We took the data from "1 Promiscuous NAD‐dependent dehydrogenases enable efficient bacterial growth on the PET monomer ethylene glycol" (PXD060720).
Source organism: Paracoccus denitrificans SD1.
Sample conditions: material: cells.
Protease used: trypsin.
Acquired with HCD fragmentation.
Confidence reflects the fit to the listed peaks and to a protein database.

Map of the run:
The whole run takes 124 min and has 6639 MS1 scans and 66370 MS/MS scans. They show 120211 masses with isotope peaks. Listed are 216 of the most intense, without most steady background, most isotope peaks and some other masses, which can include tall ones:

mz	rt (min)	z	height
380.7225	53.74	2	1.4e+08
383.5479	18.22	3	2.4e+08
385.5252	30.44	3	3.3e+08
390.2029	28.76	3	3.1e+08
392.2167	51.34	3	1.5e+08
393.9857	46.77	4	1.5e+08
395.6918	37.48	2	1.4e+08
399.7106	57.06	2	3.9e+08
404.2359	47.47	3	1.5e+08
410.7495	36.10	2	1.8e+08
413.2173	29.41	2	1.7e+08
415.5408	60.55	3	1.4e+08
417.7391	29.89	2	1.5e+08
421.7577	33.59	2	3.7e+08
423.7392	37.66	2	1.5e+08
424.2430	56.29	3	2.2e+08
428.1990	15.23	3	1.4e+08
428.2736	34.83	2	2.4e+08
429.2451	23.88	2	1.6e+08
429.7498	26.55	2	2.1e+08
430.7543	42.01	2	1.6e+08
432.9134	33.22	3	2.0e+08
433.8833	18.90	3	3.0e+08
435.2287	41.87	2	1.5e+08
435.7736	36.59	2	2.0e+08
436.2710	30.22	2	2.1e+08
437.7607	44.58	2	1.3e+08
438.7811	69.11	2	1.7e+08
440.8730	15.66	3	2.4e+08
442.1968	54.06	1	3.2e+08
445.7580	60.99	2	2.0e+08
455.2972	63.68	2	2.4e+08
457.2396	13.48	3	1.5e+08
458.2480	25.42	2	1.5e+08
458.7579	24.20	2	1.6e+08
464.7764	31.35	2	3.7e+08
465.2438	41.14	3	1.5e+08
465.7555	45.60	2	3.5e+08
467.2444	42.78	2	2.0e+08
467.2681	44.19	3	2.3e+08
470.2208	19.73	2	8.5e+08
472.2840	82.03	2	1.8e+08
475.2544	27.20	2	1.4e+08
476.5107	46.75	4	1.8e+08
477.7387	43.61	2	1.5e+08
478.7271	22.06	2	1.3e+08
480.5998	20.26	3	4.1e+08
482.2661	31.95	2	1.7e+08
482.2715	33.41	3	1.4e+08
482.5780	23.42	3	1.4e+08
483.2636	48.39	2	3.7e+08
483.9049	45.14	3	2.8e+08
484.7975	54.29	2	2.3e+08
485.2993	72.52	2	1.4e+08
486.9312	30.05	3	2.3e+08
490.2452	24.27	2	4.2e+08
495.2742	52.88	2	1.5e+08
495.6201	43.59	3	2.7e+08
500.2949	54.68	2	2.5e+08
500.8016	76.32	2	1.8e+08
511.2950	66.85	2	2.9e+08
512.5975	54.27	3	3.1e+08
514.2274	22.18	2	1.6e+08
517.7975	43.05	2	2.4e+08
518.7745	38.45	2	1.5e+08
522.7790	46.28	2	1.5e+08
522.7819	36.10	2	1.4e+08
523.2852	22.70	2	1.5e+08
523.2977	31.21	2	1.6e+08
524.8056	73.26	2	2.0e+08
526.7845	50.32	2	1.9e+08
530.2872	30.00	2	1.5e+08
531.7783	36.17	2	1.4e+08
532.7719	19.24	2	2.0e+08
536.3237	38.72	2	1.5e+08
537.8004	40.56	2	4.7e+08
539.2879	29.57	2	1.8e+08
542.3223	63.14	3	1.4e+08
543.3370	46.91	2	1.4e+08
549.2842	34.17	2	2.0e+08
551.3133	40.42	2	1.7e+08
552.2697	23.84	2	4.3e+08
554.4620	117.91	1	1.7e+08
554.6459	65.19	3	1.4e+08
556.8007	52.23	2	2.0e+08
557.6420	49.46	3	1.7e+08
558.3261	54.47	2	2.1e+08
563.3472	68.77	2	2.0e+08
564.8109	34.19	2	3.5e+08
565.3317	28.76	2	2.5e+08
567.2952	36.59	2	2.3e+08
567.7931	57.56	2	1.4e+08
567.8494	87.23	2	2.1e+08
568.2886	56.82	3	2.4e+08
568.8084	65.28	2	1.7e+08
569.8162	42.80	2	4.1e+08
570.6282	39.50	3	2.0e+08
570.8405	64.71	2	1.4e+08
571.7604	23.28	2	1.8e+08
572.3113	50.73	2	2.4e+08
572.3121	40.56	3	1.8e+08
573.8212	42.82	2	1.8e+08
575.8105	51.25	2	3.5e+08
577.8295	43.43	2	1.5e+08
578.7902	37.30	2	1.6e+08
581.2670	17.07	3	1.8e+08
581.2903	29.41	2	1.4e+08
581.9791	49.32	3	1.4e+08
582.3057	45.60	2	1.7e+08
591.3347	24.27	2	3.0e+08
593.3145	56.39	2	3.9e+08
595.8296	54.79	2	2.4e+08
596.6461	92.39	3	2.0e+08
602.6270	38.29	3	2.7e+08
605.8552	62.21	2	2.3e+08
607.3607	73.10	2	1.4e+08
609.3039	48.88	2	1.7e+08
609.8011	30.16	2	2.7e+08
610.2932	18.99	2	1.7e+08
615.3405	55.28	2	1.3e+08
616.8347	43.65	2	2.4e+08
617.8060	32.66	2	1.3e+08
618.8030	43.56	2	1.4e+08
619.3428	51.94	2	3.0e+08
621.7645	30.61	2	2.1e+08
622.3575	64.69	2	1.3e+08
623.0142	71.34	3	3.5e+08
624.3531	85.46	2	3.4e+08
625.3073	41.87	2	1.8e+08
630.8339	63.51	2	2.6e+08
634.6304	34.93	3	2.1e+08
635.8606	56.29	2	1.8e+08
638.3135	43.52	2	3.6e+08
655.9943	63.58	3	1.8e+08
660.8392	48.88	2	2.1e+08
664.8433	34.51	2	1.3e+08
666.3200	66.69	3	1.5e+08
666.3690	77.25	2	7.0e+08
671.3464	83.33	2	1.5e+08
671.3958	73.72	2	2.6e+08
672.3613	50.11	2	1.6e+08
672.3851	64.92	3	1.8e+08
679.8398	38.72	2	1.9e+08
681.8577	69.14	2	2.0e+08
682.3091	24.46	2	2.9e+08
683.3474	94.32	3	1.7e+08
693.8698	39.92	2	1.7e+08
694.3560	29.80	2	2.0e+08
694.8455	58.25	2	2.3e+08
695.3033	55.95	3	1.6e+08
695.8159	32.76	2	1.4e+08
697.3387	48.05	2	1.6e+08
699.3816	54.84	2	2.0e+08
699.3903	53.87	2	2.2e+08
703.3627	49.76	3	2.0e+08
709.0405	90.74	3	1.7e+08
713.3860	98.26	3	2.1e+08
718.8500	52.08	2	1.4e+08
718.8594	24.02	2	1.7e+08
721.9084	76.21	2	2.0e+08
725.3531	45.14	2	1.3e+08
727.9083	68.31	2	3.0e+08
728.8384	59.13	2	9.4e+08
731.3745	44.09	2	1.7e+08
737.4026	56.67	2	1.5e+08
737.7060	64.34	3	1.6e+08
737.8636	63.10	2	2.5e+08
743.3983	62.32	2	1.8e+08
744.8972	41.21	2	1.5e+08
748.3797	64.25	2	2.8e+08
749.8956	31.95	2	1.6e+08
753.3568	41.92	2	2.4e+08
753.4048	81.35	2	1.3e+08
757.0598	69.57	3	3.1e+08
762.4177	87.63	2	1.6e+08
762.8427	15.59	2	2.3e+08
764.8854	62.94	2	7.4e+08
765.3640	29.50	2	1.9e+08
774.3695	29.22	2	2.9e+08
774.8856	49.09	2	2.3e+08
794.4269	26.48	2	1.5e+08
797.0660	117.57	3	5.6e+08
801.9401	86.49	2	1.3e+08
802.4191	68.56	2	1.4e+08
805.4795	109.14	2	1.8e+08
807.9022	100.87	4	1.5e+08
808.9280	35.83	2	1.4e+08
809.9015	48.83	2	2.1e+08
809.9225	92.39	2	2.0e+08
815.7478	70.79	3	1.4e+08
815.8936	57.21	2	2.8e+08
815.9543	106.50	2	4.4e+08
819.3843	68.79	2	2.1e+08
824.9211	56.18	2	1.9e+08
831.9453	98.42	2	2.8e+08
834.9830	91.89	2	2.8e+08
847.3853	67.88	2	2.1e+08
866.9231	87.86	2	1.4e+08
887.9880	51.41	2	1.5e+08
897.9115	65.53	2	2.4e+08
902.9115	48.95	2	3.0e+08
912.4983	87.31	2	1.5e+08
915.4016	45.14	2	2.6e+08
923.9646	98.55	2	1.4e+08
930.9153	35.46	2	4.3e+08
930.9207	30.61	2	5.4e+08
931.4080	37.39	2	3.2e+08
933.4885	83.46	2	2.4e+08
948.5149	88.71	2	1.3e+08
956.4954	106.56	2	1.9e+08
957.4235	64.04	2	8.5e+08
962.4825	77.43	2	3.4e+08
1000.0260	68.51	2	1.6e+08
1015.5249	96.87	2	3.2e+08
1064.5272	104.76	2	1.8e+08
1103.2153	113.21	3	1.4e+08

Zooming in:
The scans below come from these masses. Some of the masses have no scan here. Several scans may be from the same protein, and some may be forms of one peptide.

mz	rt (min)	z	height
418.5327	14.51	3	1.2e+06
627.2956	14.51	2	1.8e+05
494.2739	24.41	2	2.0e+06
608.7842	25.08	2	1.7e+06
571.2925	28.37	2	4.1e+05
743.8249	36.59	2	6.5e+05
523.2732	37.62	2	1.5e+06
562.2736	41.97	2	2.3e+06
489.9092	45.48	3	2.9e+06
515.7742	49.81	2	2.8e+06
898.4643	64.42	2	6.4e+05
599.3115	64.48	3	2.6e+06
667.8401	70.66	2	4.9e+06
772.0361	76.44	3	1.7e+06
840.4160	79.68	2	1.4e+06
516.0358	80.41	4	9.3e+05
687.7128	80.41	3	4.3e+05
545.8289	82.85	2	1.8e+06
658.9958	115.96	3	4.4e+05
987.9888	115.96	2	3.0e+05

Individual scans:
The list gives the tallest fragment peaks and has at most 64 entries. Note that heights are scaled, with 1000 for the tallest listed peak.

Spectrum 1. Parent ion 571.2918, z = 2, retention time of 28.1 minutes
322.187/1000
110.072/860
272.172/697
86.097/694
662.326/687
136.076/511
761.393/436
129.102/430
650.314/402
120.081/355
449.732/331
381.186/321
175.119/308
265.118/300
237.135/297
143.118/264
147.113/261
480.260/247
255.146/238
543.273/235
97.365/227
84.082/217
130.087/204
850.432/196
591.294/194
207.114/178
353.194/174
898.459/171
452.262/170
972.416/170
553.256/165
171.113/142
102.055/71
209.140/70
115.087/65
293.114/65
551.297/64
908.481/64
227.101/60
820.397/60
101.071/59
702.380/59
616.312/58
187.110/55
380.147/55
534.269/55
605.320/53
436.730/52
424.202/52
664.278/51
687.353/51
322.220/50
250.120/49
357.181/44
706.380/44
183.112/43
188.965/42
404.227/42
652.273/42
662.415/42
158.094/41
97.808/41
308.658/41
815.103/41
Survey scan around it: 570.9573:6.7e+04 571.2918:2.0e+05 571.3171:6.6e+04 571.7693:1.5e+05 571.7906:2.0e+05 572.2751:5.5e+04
Peak identities: 175.119 (y1), 322.187 (y2), 534.269 (y4), 591.294 (y5), 662.326 (y6), 761.393 (y7), 898.459 (y8), 449.732 (y8++), 381.186 (b4), 480.260 (b5), 551.297 (b6), 353.194 (b8++), 820.397 (b9), 158.094 (y1-NH3), 687.353 (b8-H2O), 452.262 (a5), 143.118 (int VA-CO), 171.113 (int VA), 187.110 (int SV), 209.140 (int VH-CO), 237.135 (int VH), 110.072 (imm. H), 120.081 (imm. F)
Proposed peptide: GSVHVAGPDFR, 99%
From: Glucose-methanol-choline oxidoreductase (Pden_1712, A1B2R5)

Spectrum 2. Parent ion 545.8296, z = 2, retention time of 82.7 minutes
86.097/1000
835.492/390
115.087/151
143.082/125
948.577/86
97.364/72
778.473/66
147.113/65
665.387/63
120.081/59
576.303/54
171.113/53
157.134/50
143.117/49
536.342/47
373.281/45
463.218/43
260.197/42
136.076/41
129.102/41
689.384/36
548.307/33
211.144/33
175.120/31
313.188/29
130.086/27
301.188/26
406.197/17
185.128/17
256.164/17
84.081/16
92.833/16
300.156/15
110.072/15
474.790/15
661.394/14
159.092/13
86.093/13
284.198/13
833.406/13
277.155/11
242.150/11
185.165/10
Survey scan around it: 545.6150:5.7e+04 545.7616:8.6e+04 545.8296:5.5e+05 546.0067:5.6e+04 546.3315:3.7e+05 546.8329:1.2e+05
Peak identities: 147.113 (y1), 260.197 (y2), 373.281 (y3), 536.342 (y4), 665.387 (y5), 778.473 (y6), 835.492 (y7), 948.577 (y8), 474.790 (y8++), 143.082 (b2), 256.164 (b3), 313.188 (b4), 129.102 (y1-H2O), 130.086 (y1-NH3), 115.087 (a2), 143.117 (int IG-CO), 157.134 (int AI-CO), 171.113 (int IG), 185.128 (int AI), 242.150 (int AIG), 277.155 (int YL), 284.198 (int IGL), 300.156 (int GLE), 406.197 (int LEY), 463.218 (int GLEY), 84.081 (imm. K-NH3), 86.097 (imm. L/I), 136.076 (imm. Y)
Proposed peptide: AAIGLEYLLK, 99%
From: Glucose-methanol-choline oxidoreductase (Pden_1712, A1B2R5)

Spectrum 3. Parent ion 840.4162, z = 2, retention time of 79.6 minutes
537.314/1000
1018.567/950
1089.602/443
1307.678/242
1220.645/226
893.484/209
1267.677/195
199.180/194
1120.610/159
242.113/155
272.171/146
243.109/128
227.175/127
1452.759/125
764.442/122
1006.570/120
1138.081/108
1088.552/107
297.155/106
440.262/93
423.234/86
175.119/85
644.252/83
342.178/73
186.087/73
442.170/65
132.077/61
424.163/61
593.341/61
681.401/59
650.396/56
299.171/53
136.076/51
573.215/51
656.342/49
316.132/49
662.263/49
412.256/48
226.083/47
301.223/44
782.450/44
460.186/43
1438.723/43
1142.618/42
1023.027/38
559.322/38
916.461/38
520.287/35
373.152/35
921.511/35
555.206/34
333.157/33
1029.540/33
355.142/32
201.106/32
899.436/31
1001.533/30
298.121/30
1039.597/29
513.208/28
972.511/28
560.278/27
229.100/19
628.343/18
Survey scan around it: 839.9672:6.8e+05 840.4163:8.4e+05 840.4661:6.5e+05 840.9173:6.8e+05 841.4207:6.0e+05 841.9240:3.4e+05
Peak identities: 175.119 (y1), 423.234 (y3), 593.341 (y5), 921.511 (y8), 1018.567 (y9), 1089.602 (y10), 1220.645 (y11), 1307.678 (y12), 1438.723 (y13), 242.113 (b3), 373.152 (b4), 460.186 (b5), 662.263 (b7), 1001.533 (y9-NH3), 355.142 (b4-H2O), 573.215 (b6-H2O), 644.252 (b7-H2O), 298.121 (int PMS-H2O), 299.171 (int QLG), 316.132 (int PMS)
Proposed peptide: SGPMSMAPSQLGIFTR, 99%
From: Glucose-methanol-choline oxidoreductase (Pden_1712, A1B2R5)
Probable co-eluting peptide: LLGQFNLENIPPAPR/2 at m/z 839.97, with 227.175 (b2), 272.171 (y2), 412.256 (b4), 440.262 (y4), 537.314 (y5), 559.322 (b5), 650.396 (y6), 764.442 (y7), 893.484 (y8), 1006.570 (y9), 1029.540 (b9), 1120.610 (y10), 1142.618 (b10), 1267.677 (y11), 1452.759 (y13)

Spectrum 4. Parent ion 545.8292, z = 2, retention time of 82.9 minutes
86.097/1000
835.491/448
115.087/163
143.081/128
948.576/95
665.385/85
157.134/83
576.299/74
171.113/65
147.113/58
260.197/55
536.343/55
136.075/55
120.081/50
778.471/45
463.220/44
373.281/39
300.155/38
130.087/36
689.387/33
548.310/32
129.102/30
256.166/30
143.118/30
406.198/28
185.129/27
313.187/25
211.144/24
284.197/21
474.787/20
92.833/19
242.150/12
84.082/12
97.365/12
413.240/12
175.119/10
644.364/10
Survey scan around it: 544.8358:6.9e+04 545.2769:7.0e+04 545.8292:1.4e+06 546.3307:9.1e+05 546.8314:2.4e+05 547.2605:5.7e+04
The same precursor as scan 2 and at about the same time. Shared peaks include that scan's y2, y3, y4, y5, y6, y7, y8 and y8++.
Peak identities: 147.113 (y1), 260.197 (y2), 373.281 (y3), 536.343 (y4), 665.385 (y5), 778.471 (y6), 835.491 (y7), 948.576 (y8), 474.787 (y8++), 143.081 (b2), 256.166 (b3), 313.187 (b4), 129.102 (y1-H2O), 130.087 (y1-NH3), 115.087 (a2), 143.118 (int IG-CO), 157.134 (int AI-CO), 171.113 (int IG), 185.129 (int AI), 242.150 (int AIG), 284.197 (int IGL), 300.155 (int GLE), 406.198 (int LEY), 413.240 (int IGLE), 463.220 (int GLEY), 84.082 (imm. K-NH3), 86.097 (imm. L/I), 136.075 (imm. Y)
Proposed peptide: AAIGLEYLLK, 99%
From: Glucose-methanol-choline oxidoreductase (Pden_1712, A1B2R5)

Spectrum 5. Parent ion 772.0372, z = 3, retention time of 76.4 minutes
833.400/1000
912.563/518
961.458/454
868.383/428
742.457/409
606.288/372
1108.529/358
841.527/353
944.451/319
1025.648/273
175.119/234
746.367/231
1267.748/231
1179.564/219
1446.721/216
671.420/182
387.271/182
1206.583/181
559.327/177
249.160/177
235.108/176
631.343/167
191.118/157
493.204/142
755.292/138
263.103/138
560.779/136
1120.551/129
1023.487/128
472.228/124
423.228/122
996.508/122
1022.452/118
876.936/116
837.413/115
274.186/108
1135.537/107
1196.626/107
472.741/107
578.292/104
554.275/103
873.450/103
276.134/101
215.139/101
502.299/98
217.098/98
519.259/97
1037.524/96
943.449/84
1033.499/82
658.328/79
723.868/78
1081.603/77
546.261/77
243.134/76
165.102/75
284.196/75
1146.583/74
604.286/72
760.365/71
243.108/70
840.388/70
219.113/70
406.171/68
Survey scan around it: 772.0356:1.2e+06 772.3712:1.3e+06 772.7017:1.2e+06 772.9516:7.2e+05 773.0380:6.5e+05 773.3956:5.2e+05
Peak identities: 175.119 (y1), 274.186 (y2), 387.271 (y3), 502.299 (y4), 631.343 (y5), 746.367 (y6), 833.400 (y7), 961.458 (y8), 1108.529 (y9), 1179.564 (y10), 1446.721 (y13), 723.868 (y13++), 263.103 (b2), 755.292 (b6), 868.383 (b7), 1022.452 (b9), 1135.537 (b10), 1206.583 (b11), 943.449 (y8-H2O), 472.228 (y8-H2O++), 235.108 (a2), 840.388 (a7), 191.118 (int AF-CO), 219.113 (int AF), 276.134 (int FQ), 493.204 (int PEEH), 606.288 (int PEEHI)
Proposed peptide: FDPEEHIPGIAFQSDEDLVR, 99%
From: Glucose-methanol-choline oxidoreductase (Pden_1712, A1B2R5)
Probable co-eluting peptide: LYGGQLAVAGNIIVR/2 at m/z 772.45, with 519.259 (b5), 671.420 (y6), 742.457 (y7), 841.527 (y8), 912.563 (y9), 1025.648 (y10), 1267.748 (y13)

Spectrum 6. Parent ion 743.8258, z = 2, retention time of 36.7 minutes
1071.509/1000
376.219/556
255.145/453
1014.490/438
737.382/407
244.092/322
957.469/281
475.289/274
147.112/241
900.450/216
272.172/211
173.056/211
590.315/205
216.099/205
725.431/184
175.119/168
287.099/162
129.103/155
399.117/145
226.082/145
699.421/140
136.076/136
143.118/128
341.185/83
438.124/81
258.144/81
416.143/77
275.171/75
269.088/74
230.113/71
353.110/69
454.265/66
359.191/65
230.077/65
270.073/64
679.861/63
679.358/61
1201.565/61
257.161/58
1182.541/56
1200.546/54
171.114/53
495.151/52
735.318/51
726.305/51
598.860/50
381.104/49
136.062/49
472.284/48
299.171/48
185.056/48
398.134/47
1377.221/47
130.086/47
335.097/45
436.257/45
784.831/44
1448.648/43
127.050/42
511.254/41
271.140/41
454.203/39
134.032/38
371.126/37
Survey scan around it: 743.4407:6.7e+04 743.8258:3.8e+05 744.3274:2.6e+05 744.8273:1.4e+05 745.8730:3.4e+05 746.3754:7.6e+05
Peak identities: 147.112 (y1), 275.171 (y2), 376.219 (y3), 475.289 (y4), 590.315 (y5), 737.382 (y6), 900.450 (y7), 957.469 (y8), 1014.490 (y9), 1071.509 (y10), 1200.546 (y11), 173.056 (b2), 287.099 (b3), 416.143 (b4), 129.103 (y1-H2O), 130.086 (y1-NH3), 257.161 (y2-H2O), 258.144 (y2-NH3), 359.191 (y3-NH3), 1182.541 (y11-H2O), 269.088 (b3-H2O), 270.073 (b3-NH3), 398.134 (b4-H2O), 399.117 (b4-NH3), 735.318 (prec-NH3++), 216.099 (int NE-CO), 226.082 (int NE-H2O), 230.077 (int DN), 230.113 (int TQ), 244.092 (int NE), 136.076 (imm. Y)
Proposed peptide: GDNEGGGYFDVTQK, 99%
From: Glucose-methanol-choline oxidoreductase (Pden_1712, A1B2R5)

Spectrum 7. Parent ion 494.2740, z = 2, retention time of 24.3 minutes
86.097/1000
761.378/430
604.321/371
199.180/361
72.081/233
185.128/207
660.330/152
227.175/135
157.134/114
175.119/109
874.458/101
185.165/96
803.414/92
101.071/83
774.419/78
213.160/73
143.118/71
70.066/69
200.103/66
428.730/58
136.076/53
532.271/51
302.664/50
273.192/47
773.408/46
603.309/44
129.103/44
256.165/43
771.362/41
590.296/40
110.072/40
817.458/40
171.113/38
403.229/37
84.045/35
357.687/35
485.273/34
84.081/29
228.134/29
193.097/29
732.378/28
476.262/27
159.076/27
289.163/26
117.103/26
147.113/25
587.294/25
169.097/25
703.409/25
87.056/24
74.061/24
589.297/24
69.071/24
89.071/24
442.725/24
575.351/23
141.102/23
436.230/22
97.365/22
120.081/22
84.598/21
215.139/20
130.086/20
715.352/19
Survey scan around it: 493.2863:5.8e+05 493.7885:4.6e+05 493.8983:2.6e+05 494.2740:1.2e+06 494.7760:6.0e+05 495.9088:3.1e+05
Peak identities: 175.119 (y1), 289.163 (y2), 436.230 (y3), 604.321 (y5), 302.664 (y5++), 732.378 (y6), 803.414 (y7), 874.458 (y8), 185.128 (b2), 256.165 (b3), 587.294 (y5-NH3), 715.352 (y6-NH3), 157.134 (a2), 141.102 (int PA-CO), 169.097 (int PA), 200.103 (int AQ), 70.066 (imm. P), 84.045 (imm. Q-NH3), 86.097 (imm. L/I), 87.056 (imm. N), 101.071 (imm. Q), 120.081 (imm. F)
Proposed peptide: IAAQPAFNR, 99%
From: Glucose-methanol-choline oxidoreductase (Pden_1712, A1B2R5)

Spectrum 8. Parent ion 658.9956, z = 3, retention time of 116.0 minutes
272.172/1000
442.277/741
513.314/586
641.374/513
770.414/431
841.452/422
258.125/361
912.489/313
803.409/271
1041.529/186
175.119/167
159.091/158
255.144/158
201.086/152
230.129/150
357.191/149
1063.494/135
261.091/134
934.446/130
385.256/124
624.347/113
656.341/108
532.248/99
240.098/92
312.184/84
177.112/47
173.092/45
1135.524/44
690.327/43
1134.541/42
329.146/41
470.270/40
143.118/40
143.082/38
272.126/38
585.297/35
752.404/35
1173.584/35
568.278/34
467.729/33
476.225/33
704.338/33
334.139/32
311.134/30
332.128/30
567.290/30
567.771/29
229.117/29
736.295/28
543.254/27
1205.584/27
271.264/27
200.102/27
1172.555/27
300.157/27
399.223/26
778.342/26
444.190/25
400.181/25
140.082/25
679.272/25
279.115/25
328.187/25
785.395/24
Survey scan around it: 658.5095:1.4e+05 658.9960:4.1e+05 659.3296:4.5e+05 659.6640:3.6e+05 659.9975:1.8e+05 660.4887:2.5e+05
Peak identities: 175.119 (y1), 272.172 (y2), 385.256 (y3), 442.277 (y4), 513.314 (y5), 641.374 (y6), 770.414 (y7), 841.452 (y8), 912.489 (y9), 1041.529 (y10), 258.125 (b2), 357.191 (b3), 470.270 (b4), 585.297 (b5), 656.341 (b6), 803.409 (b7), 934.446 (b8), 1063.494 (b9), 1134.541 (b10), 255.144 (y2-NH3), 624.347 (y6-NH3), 752.404 (y7-H2O), 567.290 (b5-H2O), 785.395 (b7-H2O), 230.129 (a2), 143.082 (int AA), 173.092 (int EA-CO), 200.102 (int QA), 201.086 (int EA), 229.117 (int LD), 261.091 (int ME), 272.126 (int EAA), 279.115 (int FM), 300.157 (int LDA), 311.134 (int AEQ-H2O), 328.187 (int VLD), 329.146 (int AEQ), 332.128 (int MEA), 334.139 (int DAF), 399.223 (int AVLD), 400.181 (int AAEQ), 159.091 (imm. W)
Proposed peptide: WAVLDAFMEAAEQAGIPR, 98%
From: Glucose-methanol-choline oxidoreductase (Pden_1712, A1B2R5)

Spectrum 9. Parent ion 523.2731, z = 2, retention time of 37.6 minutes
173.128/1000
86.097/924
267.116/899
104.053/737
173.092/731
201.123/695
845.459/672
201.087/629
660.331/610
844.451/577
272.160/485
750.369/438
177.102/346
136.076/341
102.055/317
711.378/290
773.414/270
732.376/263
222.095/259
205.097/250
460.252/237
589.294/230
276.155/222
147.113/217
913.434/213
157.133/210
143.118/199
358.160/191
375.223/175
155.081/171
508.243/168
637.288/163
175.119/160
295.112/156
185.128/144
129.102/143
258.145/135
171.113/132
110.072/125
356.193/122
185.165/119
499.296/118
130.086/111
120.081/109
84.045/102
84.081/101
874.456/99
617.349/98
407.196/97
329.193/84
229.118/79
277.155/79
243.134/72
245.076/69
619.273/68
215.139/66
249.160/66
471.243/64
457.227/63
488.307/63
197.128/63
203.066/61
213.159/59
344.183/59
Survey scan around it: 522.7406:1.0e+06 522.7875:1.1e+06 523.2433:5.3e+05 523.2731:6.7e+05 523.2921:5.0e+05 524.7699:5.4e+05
Peak identities: 147.113 (y1), 276.155 (y2), 375.223 (y3), 488.307 (y4), 617.349 (y5), 732.376 (y6), 845.459 (y7), 201.087 (b2), 129.102 (y1-H2O), 130.086 (y1-NH3), 258.145 (y2-H2O), 173.092 (a2), 358.160 (int ELD), 457.227 (int DEIV), 471.243 (int LDEI), 84.045 (imm. E-H2O), 84.081 (imm. K-NH3), 86.097 (imm. L/I), 102.055 (imm. E)
Proposed peptide: AELDEIVEK, 99%
From: Phosphate ABC transporter ATP-binding protein, PhoT family (Pden_4327, A1BA47)
Probable co-eluting peptide: SLALAEGVER/2 at m/z 522.79, with 175.119 (y1), 201.123 (b2), 272.160 (b3), 460.252 (y4), 589.294 (y5), 660.331 (y6), 773.414 (y7), 844.451 (y8)

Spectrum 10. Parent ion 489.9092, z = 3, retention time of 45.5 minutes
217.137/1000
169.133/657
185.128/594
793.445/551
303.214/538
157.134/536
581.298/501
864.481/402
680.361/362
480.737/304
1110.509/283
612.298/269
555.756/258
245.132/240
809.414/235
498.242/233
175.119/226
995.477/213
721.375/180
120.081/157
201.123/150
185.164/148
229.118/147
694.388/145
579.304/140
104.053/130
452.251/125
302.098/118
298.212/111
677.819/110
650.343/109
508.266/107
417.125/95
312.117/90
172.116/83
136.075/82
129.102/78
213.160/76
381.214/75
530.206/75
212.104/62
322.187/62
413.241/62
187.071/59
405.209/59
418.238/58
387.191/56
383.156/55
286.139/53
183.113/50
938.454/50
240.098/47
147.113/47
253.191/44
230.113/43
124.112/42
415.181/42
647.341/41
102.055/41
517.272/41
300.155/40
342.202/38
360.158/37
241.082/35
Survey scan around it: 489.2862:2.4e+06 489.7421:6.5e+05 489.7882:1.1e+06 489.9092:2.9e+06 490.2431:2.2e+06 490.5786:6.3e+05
Peak identities: 175.119 (y1), 303.214 (y2), 418.238 (y3), 581.298 (y4), 694.388 (y5), 809.414 (y6), 405.209 (y6++), 938.454 (y7), 995.477 (y8), 498.242 (y8++), 1110.509 (y9), 555.756 (y9++), 612.298 (y10++), 677.819 (y11++), 245.132 (b2), 217.137 (a2), 187.071 (int GE), 201.123 (int LD-CO), 229.118 (int LD), 286.139 (int LDG), 302.098 (int DGE), 360.158 (int MLD), 415.181 (int LDGE), 417.125 (int DGED), 102.055 (imm. E), 104.053 (imm. M), 136.075 (imm. Y)
Proposed peptide: IMLDGEDIYDKR, 99%
From: Phosphate ABC transporter ATP-binding protein, PhoT family (Pden_4327, A1BA47)
Probable co-eluting peptide: IALVEAYAK/2 at m/z 489.29, with 147.113 (y1), 185.128 (b2), 298.212 (b3), 381.214 (y3), 452.251 (y4), 680.361 (y6), 793.445 (y7), 864.481 (y8)

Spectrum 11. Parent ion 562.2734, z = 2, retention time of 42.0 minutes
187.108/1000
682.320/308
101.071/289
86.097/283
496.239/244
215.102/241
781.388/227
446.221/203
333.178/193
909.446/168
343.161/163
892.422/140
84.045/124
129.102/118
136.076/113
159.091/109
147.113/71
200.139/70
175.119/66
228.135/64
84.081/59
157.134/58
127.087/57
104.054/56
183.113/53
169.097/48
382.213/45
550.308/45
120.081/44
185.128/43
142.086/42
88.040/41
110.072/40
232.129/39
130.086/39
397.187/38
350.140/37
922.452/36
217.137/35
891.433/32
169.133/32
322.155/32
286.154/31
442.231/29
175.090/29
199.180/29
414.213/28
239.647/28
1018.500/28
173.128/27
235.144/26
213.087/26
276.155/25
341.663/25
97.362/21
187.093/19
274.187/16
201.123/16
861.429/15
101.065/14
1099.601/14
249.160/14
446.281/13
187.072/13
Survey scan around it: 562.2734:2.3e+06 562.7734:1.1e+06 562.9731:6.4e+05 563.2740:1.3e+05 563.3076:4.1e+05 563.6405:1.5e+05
Peak identities: 147.113 (y1), 276.155 (y2), 333.178 (y3), 496.239 (y4), 682.320 (y5), 341.663 (y5++), 781.388 (y6), 909.446 (y7), 215.102 (b2), 343.161 (b3), 442.231 (b4), 129.102 (y1-H2O), 130.086 (y1-NH3), 891.433 (y7-H2O), 892.422 (y7-NH3), 446.221 (y7-H2O++), 88.040 (a1), 187.108 (a2), 187.072 (int GE), 200.139 (int VQ-CO), 228.135 (int VQ), 286.154 (int VW), 414.213 (int QVW), 84.045 (imm. E-H2O), 84.081 (imm. K-NH3), 101.071 (imm. Q), 136.076 (imm. Y), 159.091 (imm. W)
Proposed peptide: DVQVWYGEK, 99%
From: Phosphate ABC transporter ATP-binding protein, PhoT family (Pden_4327, A1BA47)

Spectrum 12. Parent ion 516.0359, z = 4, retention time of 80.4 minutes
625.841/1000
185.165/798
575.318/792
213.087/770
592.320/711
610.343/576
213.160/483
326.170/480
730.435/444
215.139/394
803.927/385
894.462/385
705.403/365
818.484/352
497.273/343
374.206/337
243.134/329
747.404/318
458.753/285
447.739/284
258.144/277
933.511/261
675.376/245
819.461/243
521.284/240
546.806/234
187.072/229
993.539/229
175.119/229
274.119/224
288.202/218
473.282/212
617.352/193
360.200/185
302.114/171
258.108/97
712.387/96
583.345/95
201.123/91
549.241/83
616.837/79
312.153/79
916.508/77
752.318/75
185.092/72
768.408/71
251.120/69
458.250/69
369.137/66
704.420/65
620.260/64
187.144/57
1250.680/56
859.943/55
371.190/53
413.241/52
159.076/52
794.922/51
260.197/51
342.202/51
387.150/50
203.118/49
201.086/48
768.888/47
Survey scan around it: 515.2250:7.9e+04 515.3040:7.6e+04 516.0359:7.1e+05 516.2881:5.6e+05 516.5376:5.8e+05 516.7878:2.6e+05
Peak identities: 175.119 (y1), 360.200 (y3), 473.282 (y4), 610.343 (y5), 747.404 (y6), 374.206 (y6++), 894.462 (y7), 447.739 (y7++), 993.539 (y8), 497.273 (y8++), 546.806 (y9++), 575.318 (y10++), 1250.680 (y11), 625.841 (y11++), 675.376 (y12++), 768.408 (y14++), 803.927 (y15++), 213.160 (b2), 583.345 (b6), 712.387 (b7), 794.922 (b15++), 616.837 (y11-H2O++), 859.943 (y16-NH3++), 185.165 (a2), 159.076 (int TG), 187.072 (int GE), 201.086 (int EA), 201.123 (int VT), 215.139 (int IE-CO), 243.134 (int IE), 258.108 (int EAG), 258.144 (int VTG), 342.202 (int VIE), 371.190 (int IEAG), 387.150 (int EAGE), 413.241 (int VIEA)
Proposed peptide: LVIEAGEVTGVVFHHLGQR, 99%
From: Glucose-methanol-choline oxidoreductase (Pden_1712, A1B2R5)

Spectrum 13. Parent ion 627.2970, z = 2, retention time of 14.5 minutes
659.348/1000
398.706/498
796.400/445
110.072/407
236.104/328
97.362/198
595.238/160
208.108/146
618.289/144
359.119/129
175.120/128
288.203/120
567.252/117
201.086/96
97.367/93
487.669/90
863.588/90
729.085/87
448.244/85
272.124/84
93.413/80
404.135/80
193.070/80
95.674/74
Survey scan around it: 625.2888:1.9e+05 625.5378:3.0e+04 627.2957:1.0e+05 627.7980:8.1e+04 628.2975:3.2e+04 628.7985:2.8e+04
Peak identities: 175.120 (y1), 288.203 (y2), 659.348 (y7), 796.400 (y8), 398.706 (y8++), 448.244 (y9++), 359.119 (b4), 595.238 (b6), 567.252 (a6), 618.289 (prec-H2O++), 110.072 (imm. H)
Proposed peptide: GADDVHGAGGELR, 90%
From: Glucose-methanol-choline oxidoreductase (Pden_1712, A1B2R5)

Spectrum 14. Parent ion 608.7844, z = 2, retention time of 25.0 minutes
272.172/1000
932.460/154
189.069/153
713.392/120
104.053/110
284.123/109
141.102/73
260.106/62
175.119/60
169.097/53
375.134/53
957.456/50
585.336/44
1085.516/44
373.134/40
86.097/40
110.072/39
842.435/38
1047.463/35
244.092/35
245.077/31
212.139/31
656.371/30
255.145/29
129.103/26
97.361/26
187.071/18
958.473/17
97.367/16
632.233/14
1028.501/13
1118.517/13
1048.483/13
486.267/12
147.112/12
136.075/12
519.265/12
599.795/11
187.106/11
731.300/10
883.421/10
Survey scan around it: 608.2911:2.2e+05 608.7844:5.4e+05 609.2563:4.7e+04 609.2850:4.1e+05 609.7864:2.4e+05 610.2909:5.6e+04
Peak identities: 175.119 (y1), 272.172 (y2), 486.267 (y4), 585.336 (y5), 656.371 (y6), 713.392 (y7), 842.435 (y8), 957.456 (y9), 1028.501 (y10), 1085.516 (y11), 189.069 (b2), 260.106 (b3), 375.134 (b4), 632.233 (b7), 731.300 (b8), 255.145 (y2-NH3), 187.071 (int AD), 244.092 (int GAD), 245.077 (int DE), 373.134 (int GADE), 104.053 (imm. M)
Proposed peptide: MGADEGAVVDPR, 99%
From: Glucose-methanol-choline oxidoreductase (Pden_1712, A1B2R5)

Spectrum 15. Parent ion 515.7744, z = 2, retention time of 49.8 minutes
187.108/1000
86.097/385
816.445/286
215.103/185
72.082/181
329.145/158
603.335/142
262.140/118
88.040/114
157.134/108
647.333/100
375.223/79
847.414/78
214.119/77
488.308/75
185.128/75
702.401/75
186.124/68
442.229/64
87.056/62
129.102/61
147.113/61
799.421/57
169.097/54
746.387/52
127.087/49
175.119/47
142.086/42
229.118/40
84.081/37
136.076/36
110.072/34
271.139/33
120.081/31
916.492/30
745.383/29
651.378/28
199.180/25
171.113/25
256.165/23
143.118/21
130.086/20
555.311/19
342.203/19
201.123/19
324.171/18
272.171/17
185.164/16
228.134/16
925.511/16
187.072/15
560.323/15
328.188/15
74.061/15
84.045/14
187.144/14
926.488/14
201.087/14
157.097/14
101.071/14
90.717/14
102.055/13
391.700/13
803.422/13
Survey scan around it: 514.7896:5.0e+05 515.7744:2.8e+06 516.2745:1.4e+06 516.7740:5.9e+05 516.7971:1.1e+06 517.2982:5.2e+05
Peak identities: 147.113 (y1), 262.140 (y2), 375.223 (y3), 488.308 (y4), 603.335 (y5), 702.401 (y6), 816.445 (y7), 215.103 (b2), 329.145 (b3), 129.102 (y1-H2O), 130.086 (y1-NH3), 799.421 (y7-NH3), 88.040 (a1), 187.108 (a2), 186.124 (int VN-CO), 201.123 (int DL-CO), 214.119 (int VN), 229.118 (int DL), 328.188 (int VDL), 342.203 (int DLL), 442.229 (int NVDL), 72.082 (imm. V), 84.081 (imm. K-NH3), 86.097 (imm. L/I), 87.056 (imm. N)
Proposed peptide: DVNVDLLDK, 85%; alternatively DVNVDILDK, 15%
From: Phosphate ABC transporter ATP-binding protein, PhoT family (Pden_4327, A1BA47)

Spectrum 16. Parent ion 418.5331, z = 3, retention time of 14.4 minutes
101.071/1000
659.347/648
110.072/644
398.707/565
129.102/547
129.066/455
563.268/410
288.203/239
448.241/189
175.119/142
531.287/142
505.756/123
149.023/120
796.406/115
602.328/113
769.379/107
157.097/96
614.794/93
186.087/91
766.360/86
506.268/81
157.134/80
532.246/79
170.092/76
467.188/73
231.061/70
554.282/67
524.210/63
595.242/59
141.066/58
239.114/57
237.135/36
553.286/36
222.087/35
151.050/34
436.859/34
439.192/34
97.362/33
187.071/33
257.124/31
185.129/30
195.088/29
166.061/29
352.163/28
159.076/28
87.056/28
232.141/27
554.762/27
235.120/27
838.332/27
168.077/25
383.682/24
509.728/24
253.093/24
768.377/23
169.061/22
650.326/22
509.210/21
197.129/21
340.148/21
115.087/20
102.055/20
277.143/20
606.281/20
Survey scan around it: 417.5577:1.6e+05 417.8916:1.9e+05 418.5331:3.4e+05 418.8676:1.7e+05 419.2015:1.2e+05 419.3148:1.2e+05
Same neutral mass as scan 13, at another charge and at about the same time. Shared peaks include scan 13's b6, y1, y2, y7, y8, y8++ and y9++.
Peak identities: 175.119 (y1), 288.203 (y2), 531.287 (y5), 602.328 (y6), 659.347 (y7), 796.406 (y8), 398.707 (y8++), 448.241 (y9++), 505.756 (y10++), 563.268 (y11++), 129.066 (b2), 595.242 (b6), 101.071 (a2), 159.076 (int AD-CO), 186.087 (int GAG), 187.071 (int AD), 195.088 (int HG), 231.061 (int DD), 237.135 (int VH), 352.163 (int DVH), 467.188 (int DDVH), 102.055 (imm. E), 110.072 (imm. H)
Proposed peptide: GADDVHGAGGELR, 99%
From: Glucose-methanol-choline oxidoreductase (Pden_1712, A1B2R5)

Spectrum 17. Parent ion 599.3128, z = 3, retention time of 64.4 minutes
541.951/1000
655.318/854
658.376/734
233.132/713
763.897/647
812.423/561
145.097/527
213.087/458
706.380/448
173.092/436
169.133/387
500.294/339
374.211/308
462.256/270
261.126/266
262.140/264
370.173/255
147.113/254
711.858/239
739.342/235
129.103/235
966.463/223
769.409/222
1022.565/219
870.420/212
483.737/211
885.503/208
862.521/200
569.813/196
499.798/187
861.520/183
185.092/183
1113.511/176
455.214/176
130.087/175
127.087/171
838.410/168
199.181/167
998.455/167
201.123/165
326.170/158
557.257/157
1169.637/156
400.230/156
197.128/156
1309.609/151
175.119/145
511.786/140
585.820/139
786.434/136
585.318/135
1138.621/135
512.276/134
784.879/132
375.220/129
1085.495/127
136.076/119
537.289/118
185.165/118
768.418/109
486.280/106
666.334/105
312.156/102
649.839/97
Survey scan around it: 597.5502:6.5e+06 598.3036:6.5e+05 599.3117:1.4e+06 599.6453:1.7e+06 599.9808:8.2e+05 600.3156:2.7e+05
Peak identities: 147.113 (y1), 262.140 (y2), 375.220 (y3), 462.256 (y4), 658.376 (y6), 786.434 (y7), 885.503 (y8), 1022.565 (y9), 511.786 (y9++), 1169.637 (y10), 585.318 (y10++), 649.839 (y11++), 706.380 (y12++), 763.897 (y13++), 812.423 (y14++), 541.951 (y14+++), 173.092 (b2), 129.103 (y1-H2O), 130.087 (y1-NH3), 768.418 (y7-H2O), 769.409 (y7-NH3), 145.097 (a2), 326.170 (int PDL), 455.214 (int PDLE), 739.342 (int PDLEFH), 585.820 (y10++ 13C)
Proposed peptide: ATPDLEFHVQPVSLDK, 99%
From: Glucose-methanol-choline oxidoreductase (Pden_1712, A1B2R5)
Probable co-eluting peptide: M(+15.99)IILPVDQGFEHGPAR/3 at m/z 599.31, with 175.119 (y1), 261.126 (b2), 374.211 (b3), 400.230 (y4), 537.289 (y5), 666.334 (y6), 870.420 (y8), 1113.511 (y10)

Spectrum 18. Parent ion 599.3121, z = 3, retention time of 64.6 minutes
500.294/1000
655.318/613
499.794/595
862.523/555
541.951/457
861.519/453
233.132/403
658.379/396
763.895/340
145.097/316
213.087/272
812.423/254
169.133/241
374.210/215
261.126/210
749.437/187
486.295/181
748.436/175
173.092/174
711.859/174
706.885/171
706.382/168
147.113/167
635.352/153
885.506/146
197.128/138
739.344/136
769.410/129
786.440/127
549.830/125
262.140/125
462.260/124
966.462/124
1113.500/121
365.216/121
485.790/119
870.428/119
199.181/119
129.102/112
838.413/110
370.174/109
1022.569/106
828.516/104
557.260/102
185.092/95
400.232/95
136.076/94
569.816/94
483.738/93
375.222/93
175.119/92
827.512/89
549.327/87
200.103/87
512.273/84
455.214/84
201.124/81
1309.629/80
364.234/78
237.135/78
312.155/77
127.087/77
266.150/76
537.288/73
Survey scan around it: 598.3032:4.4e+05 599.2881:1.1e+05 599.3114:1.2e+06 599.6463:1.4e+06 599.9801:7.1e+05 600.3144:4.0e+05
The same precursor as scan 17 and at about the same time. Recurring here: scan 17's y6, y7, y8, y9, y12++, y13++, y14++ and y14+++.
Peak identities: 147.113 (y1), 262.140 (y2), 375.222 (y3), 462.260 (y4), 658.379 (y6), 786.440 (y7), 885.506 (y8), 1022.569 (y9), 706.382 (y12++), 763.895 (y13++), 812.423 (y14++), 541.951 (y14+++), 173.092 (b2), 129.102 (y1-H2O), 769.410 (y7-NH3), 145.097 (a2), 455.214 (int PDLE), 512.273 (int PVSLD), 739.344 (int PDLEFH), 706.885 (y12++ 13C)
Proposed peptide: ATPDLEFHVQPVSLDK, 99%
From: Glucose-methanol-choline oxidoreductase (Pden_1712, A1B2R5)

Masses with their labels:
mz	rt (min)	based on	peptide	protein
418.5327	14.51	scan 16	GADDVHGAGGELR	Glucose-methanol-choline oxidoreductase (A1B2R5)
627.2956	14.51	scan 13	GADDVHGAGGELR	Glucose-methanol-choline oxidoreductase (A1B2R5)
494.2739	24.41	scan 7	IAAQPAFNR	Glucose-methanol-choline oxidoreductase (A1B2R5)
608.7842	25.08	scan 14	MGADEGAVVDPR	Glucose-methanol-choline oxidoreductase (A1B2R5)
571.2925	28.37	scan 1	GSVHVAGPDFR	Glucose-methanol-choline oxidoreductase (A1B2R5)
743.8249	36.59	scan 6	GDNEGGGYFDVTQK	Glucose-methanol-choline oxidoreductase (A1B2R5)
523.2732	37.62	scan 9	AELDEIVEK	Phosphate ABC transporter ATP-binding protein, PhoT family (A1BA47)
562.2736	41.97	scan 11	DVQVWYGEK	Phosphate ABC transporter ATP-binding protein, PhoT family (A1BA47)
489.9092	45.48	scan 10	IMLDGEDIYDKR	Phosphate ABC transporter ATP-binding protein, PhoT family (A1BA47)
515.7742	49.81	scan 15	DVNVDLLDK	Phosphate ABC transporter ATP-binding protein, PhoT family (A1BA47)
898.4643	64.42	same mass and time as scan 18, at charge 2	ATPDLEFHVQPVSLDK	Glucose-methanol-choline oxidoreductase (A1B2R5)
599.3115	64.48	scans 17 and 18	ATPDLEFHVQPVSLDK	Glucose-methanol-choline oxidoreductase (A1B2R5)
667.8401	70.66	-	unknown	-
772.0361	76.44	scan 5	FDPEEHIPGIAFQSDEDLVR	Glucose-methanol-choline oxidoreductase (A1B2R5)
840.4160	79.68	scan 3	SGPMSMAPSQLGIFTR	Glucose-methanol-choline oxidoreductase (A1B2R5)
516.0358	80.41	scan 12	LVIEAGEVTGVVFHHLGQR	Glucose-methanol-choline oxidoreductase (A1B2R5)
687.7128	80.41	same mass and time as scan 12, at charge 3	LVIEAGEVTGVVFHHLGQR	Glucose-methanol-choline oxidoreductase (A1B2R5)
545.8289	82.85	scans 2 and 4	AAIGLEYLLK	Glucose-methanol-choline oxidoreductase (A1B2R5)
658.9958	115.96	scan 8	WAVLDAFMEAAEQAGIPR	Glucose-methanol-choline oxidoreductase (A1B2R5)
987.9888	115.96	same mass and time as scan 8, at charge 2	WAVLDAFMEAAEQAGIPR	Glucose-methanol-choline oxidoreductase (A1B2R5)

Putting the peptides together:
- Scans 1, 2, 3, 4, 5, 6, 7, 8, 12, 13, 14, 16, 17 and 18: 11 peptides of Glucose-methanol-choline oxidoreductase (Pden_1712, A1B2R5). These scans cover residues 136-148, 156-173, 180-193, 225-243, 323-332, 334-349, 355-370, 394-404, 433-461 and 479-490 of its 536 residues.
- Scans 9, 10, 11 and 15: 4 peptides of Phosphate ABC transporter ATP-binding protein, PhoT family (Pden_4327, A1BA47). These scans cover residues 22-30, 35-43, 79-90 and 132-140 of its 265 residues.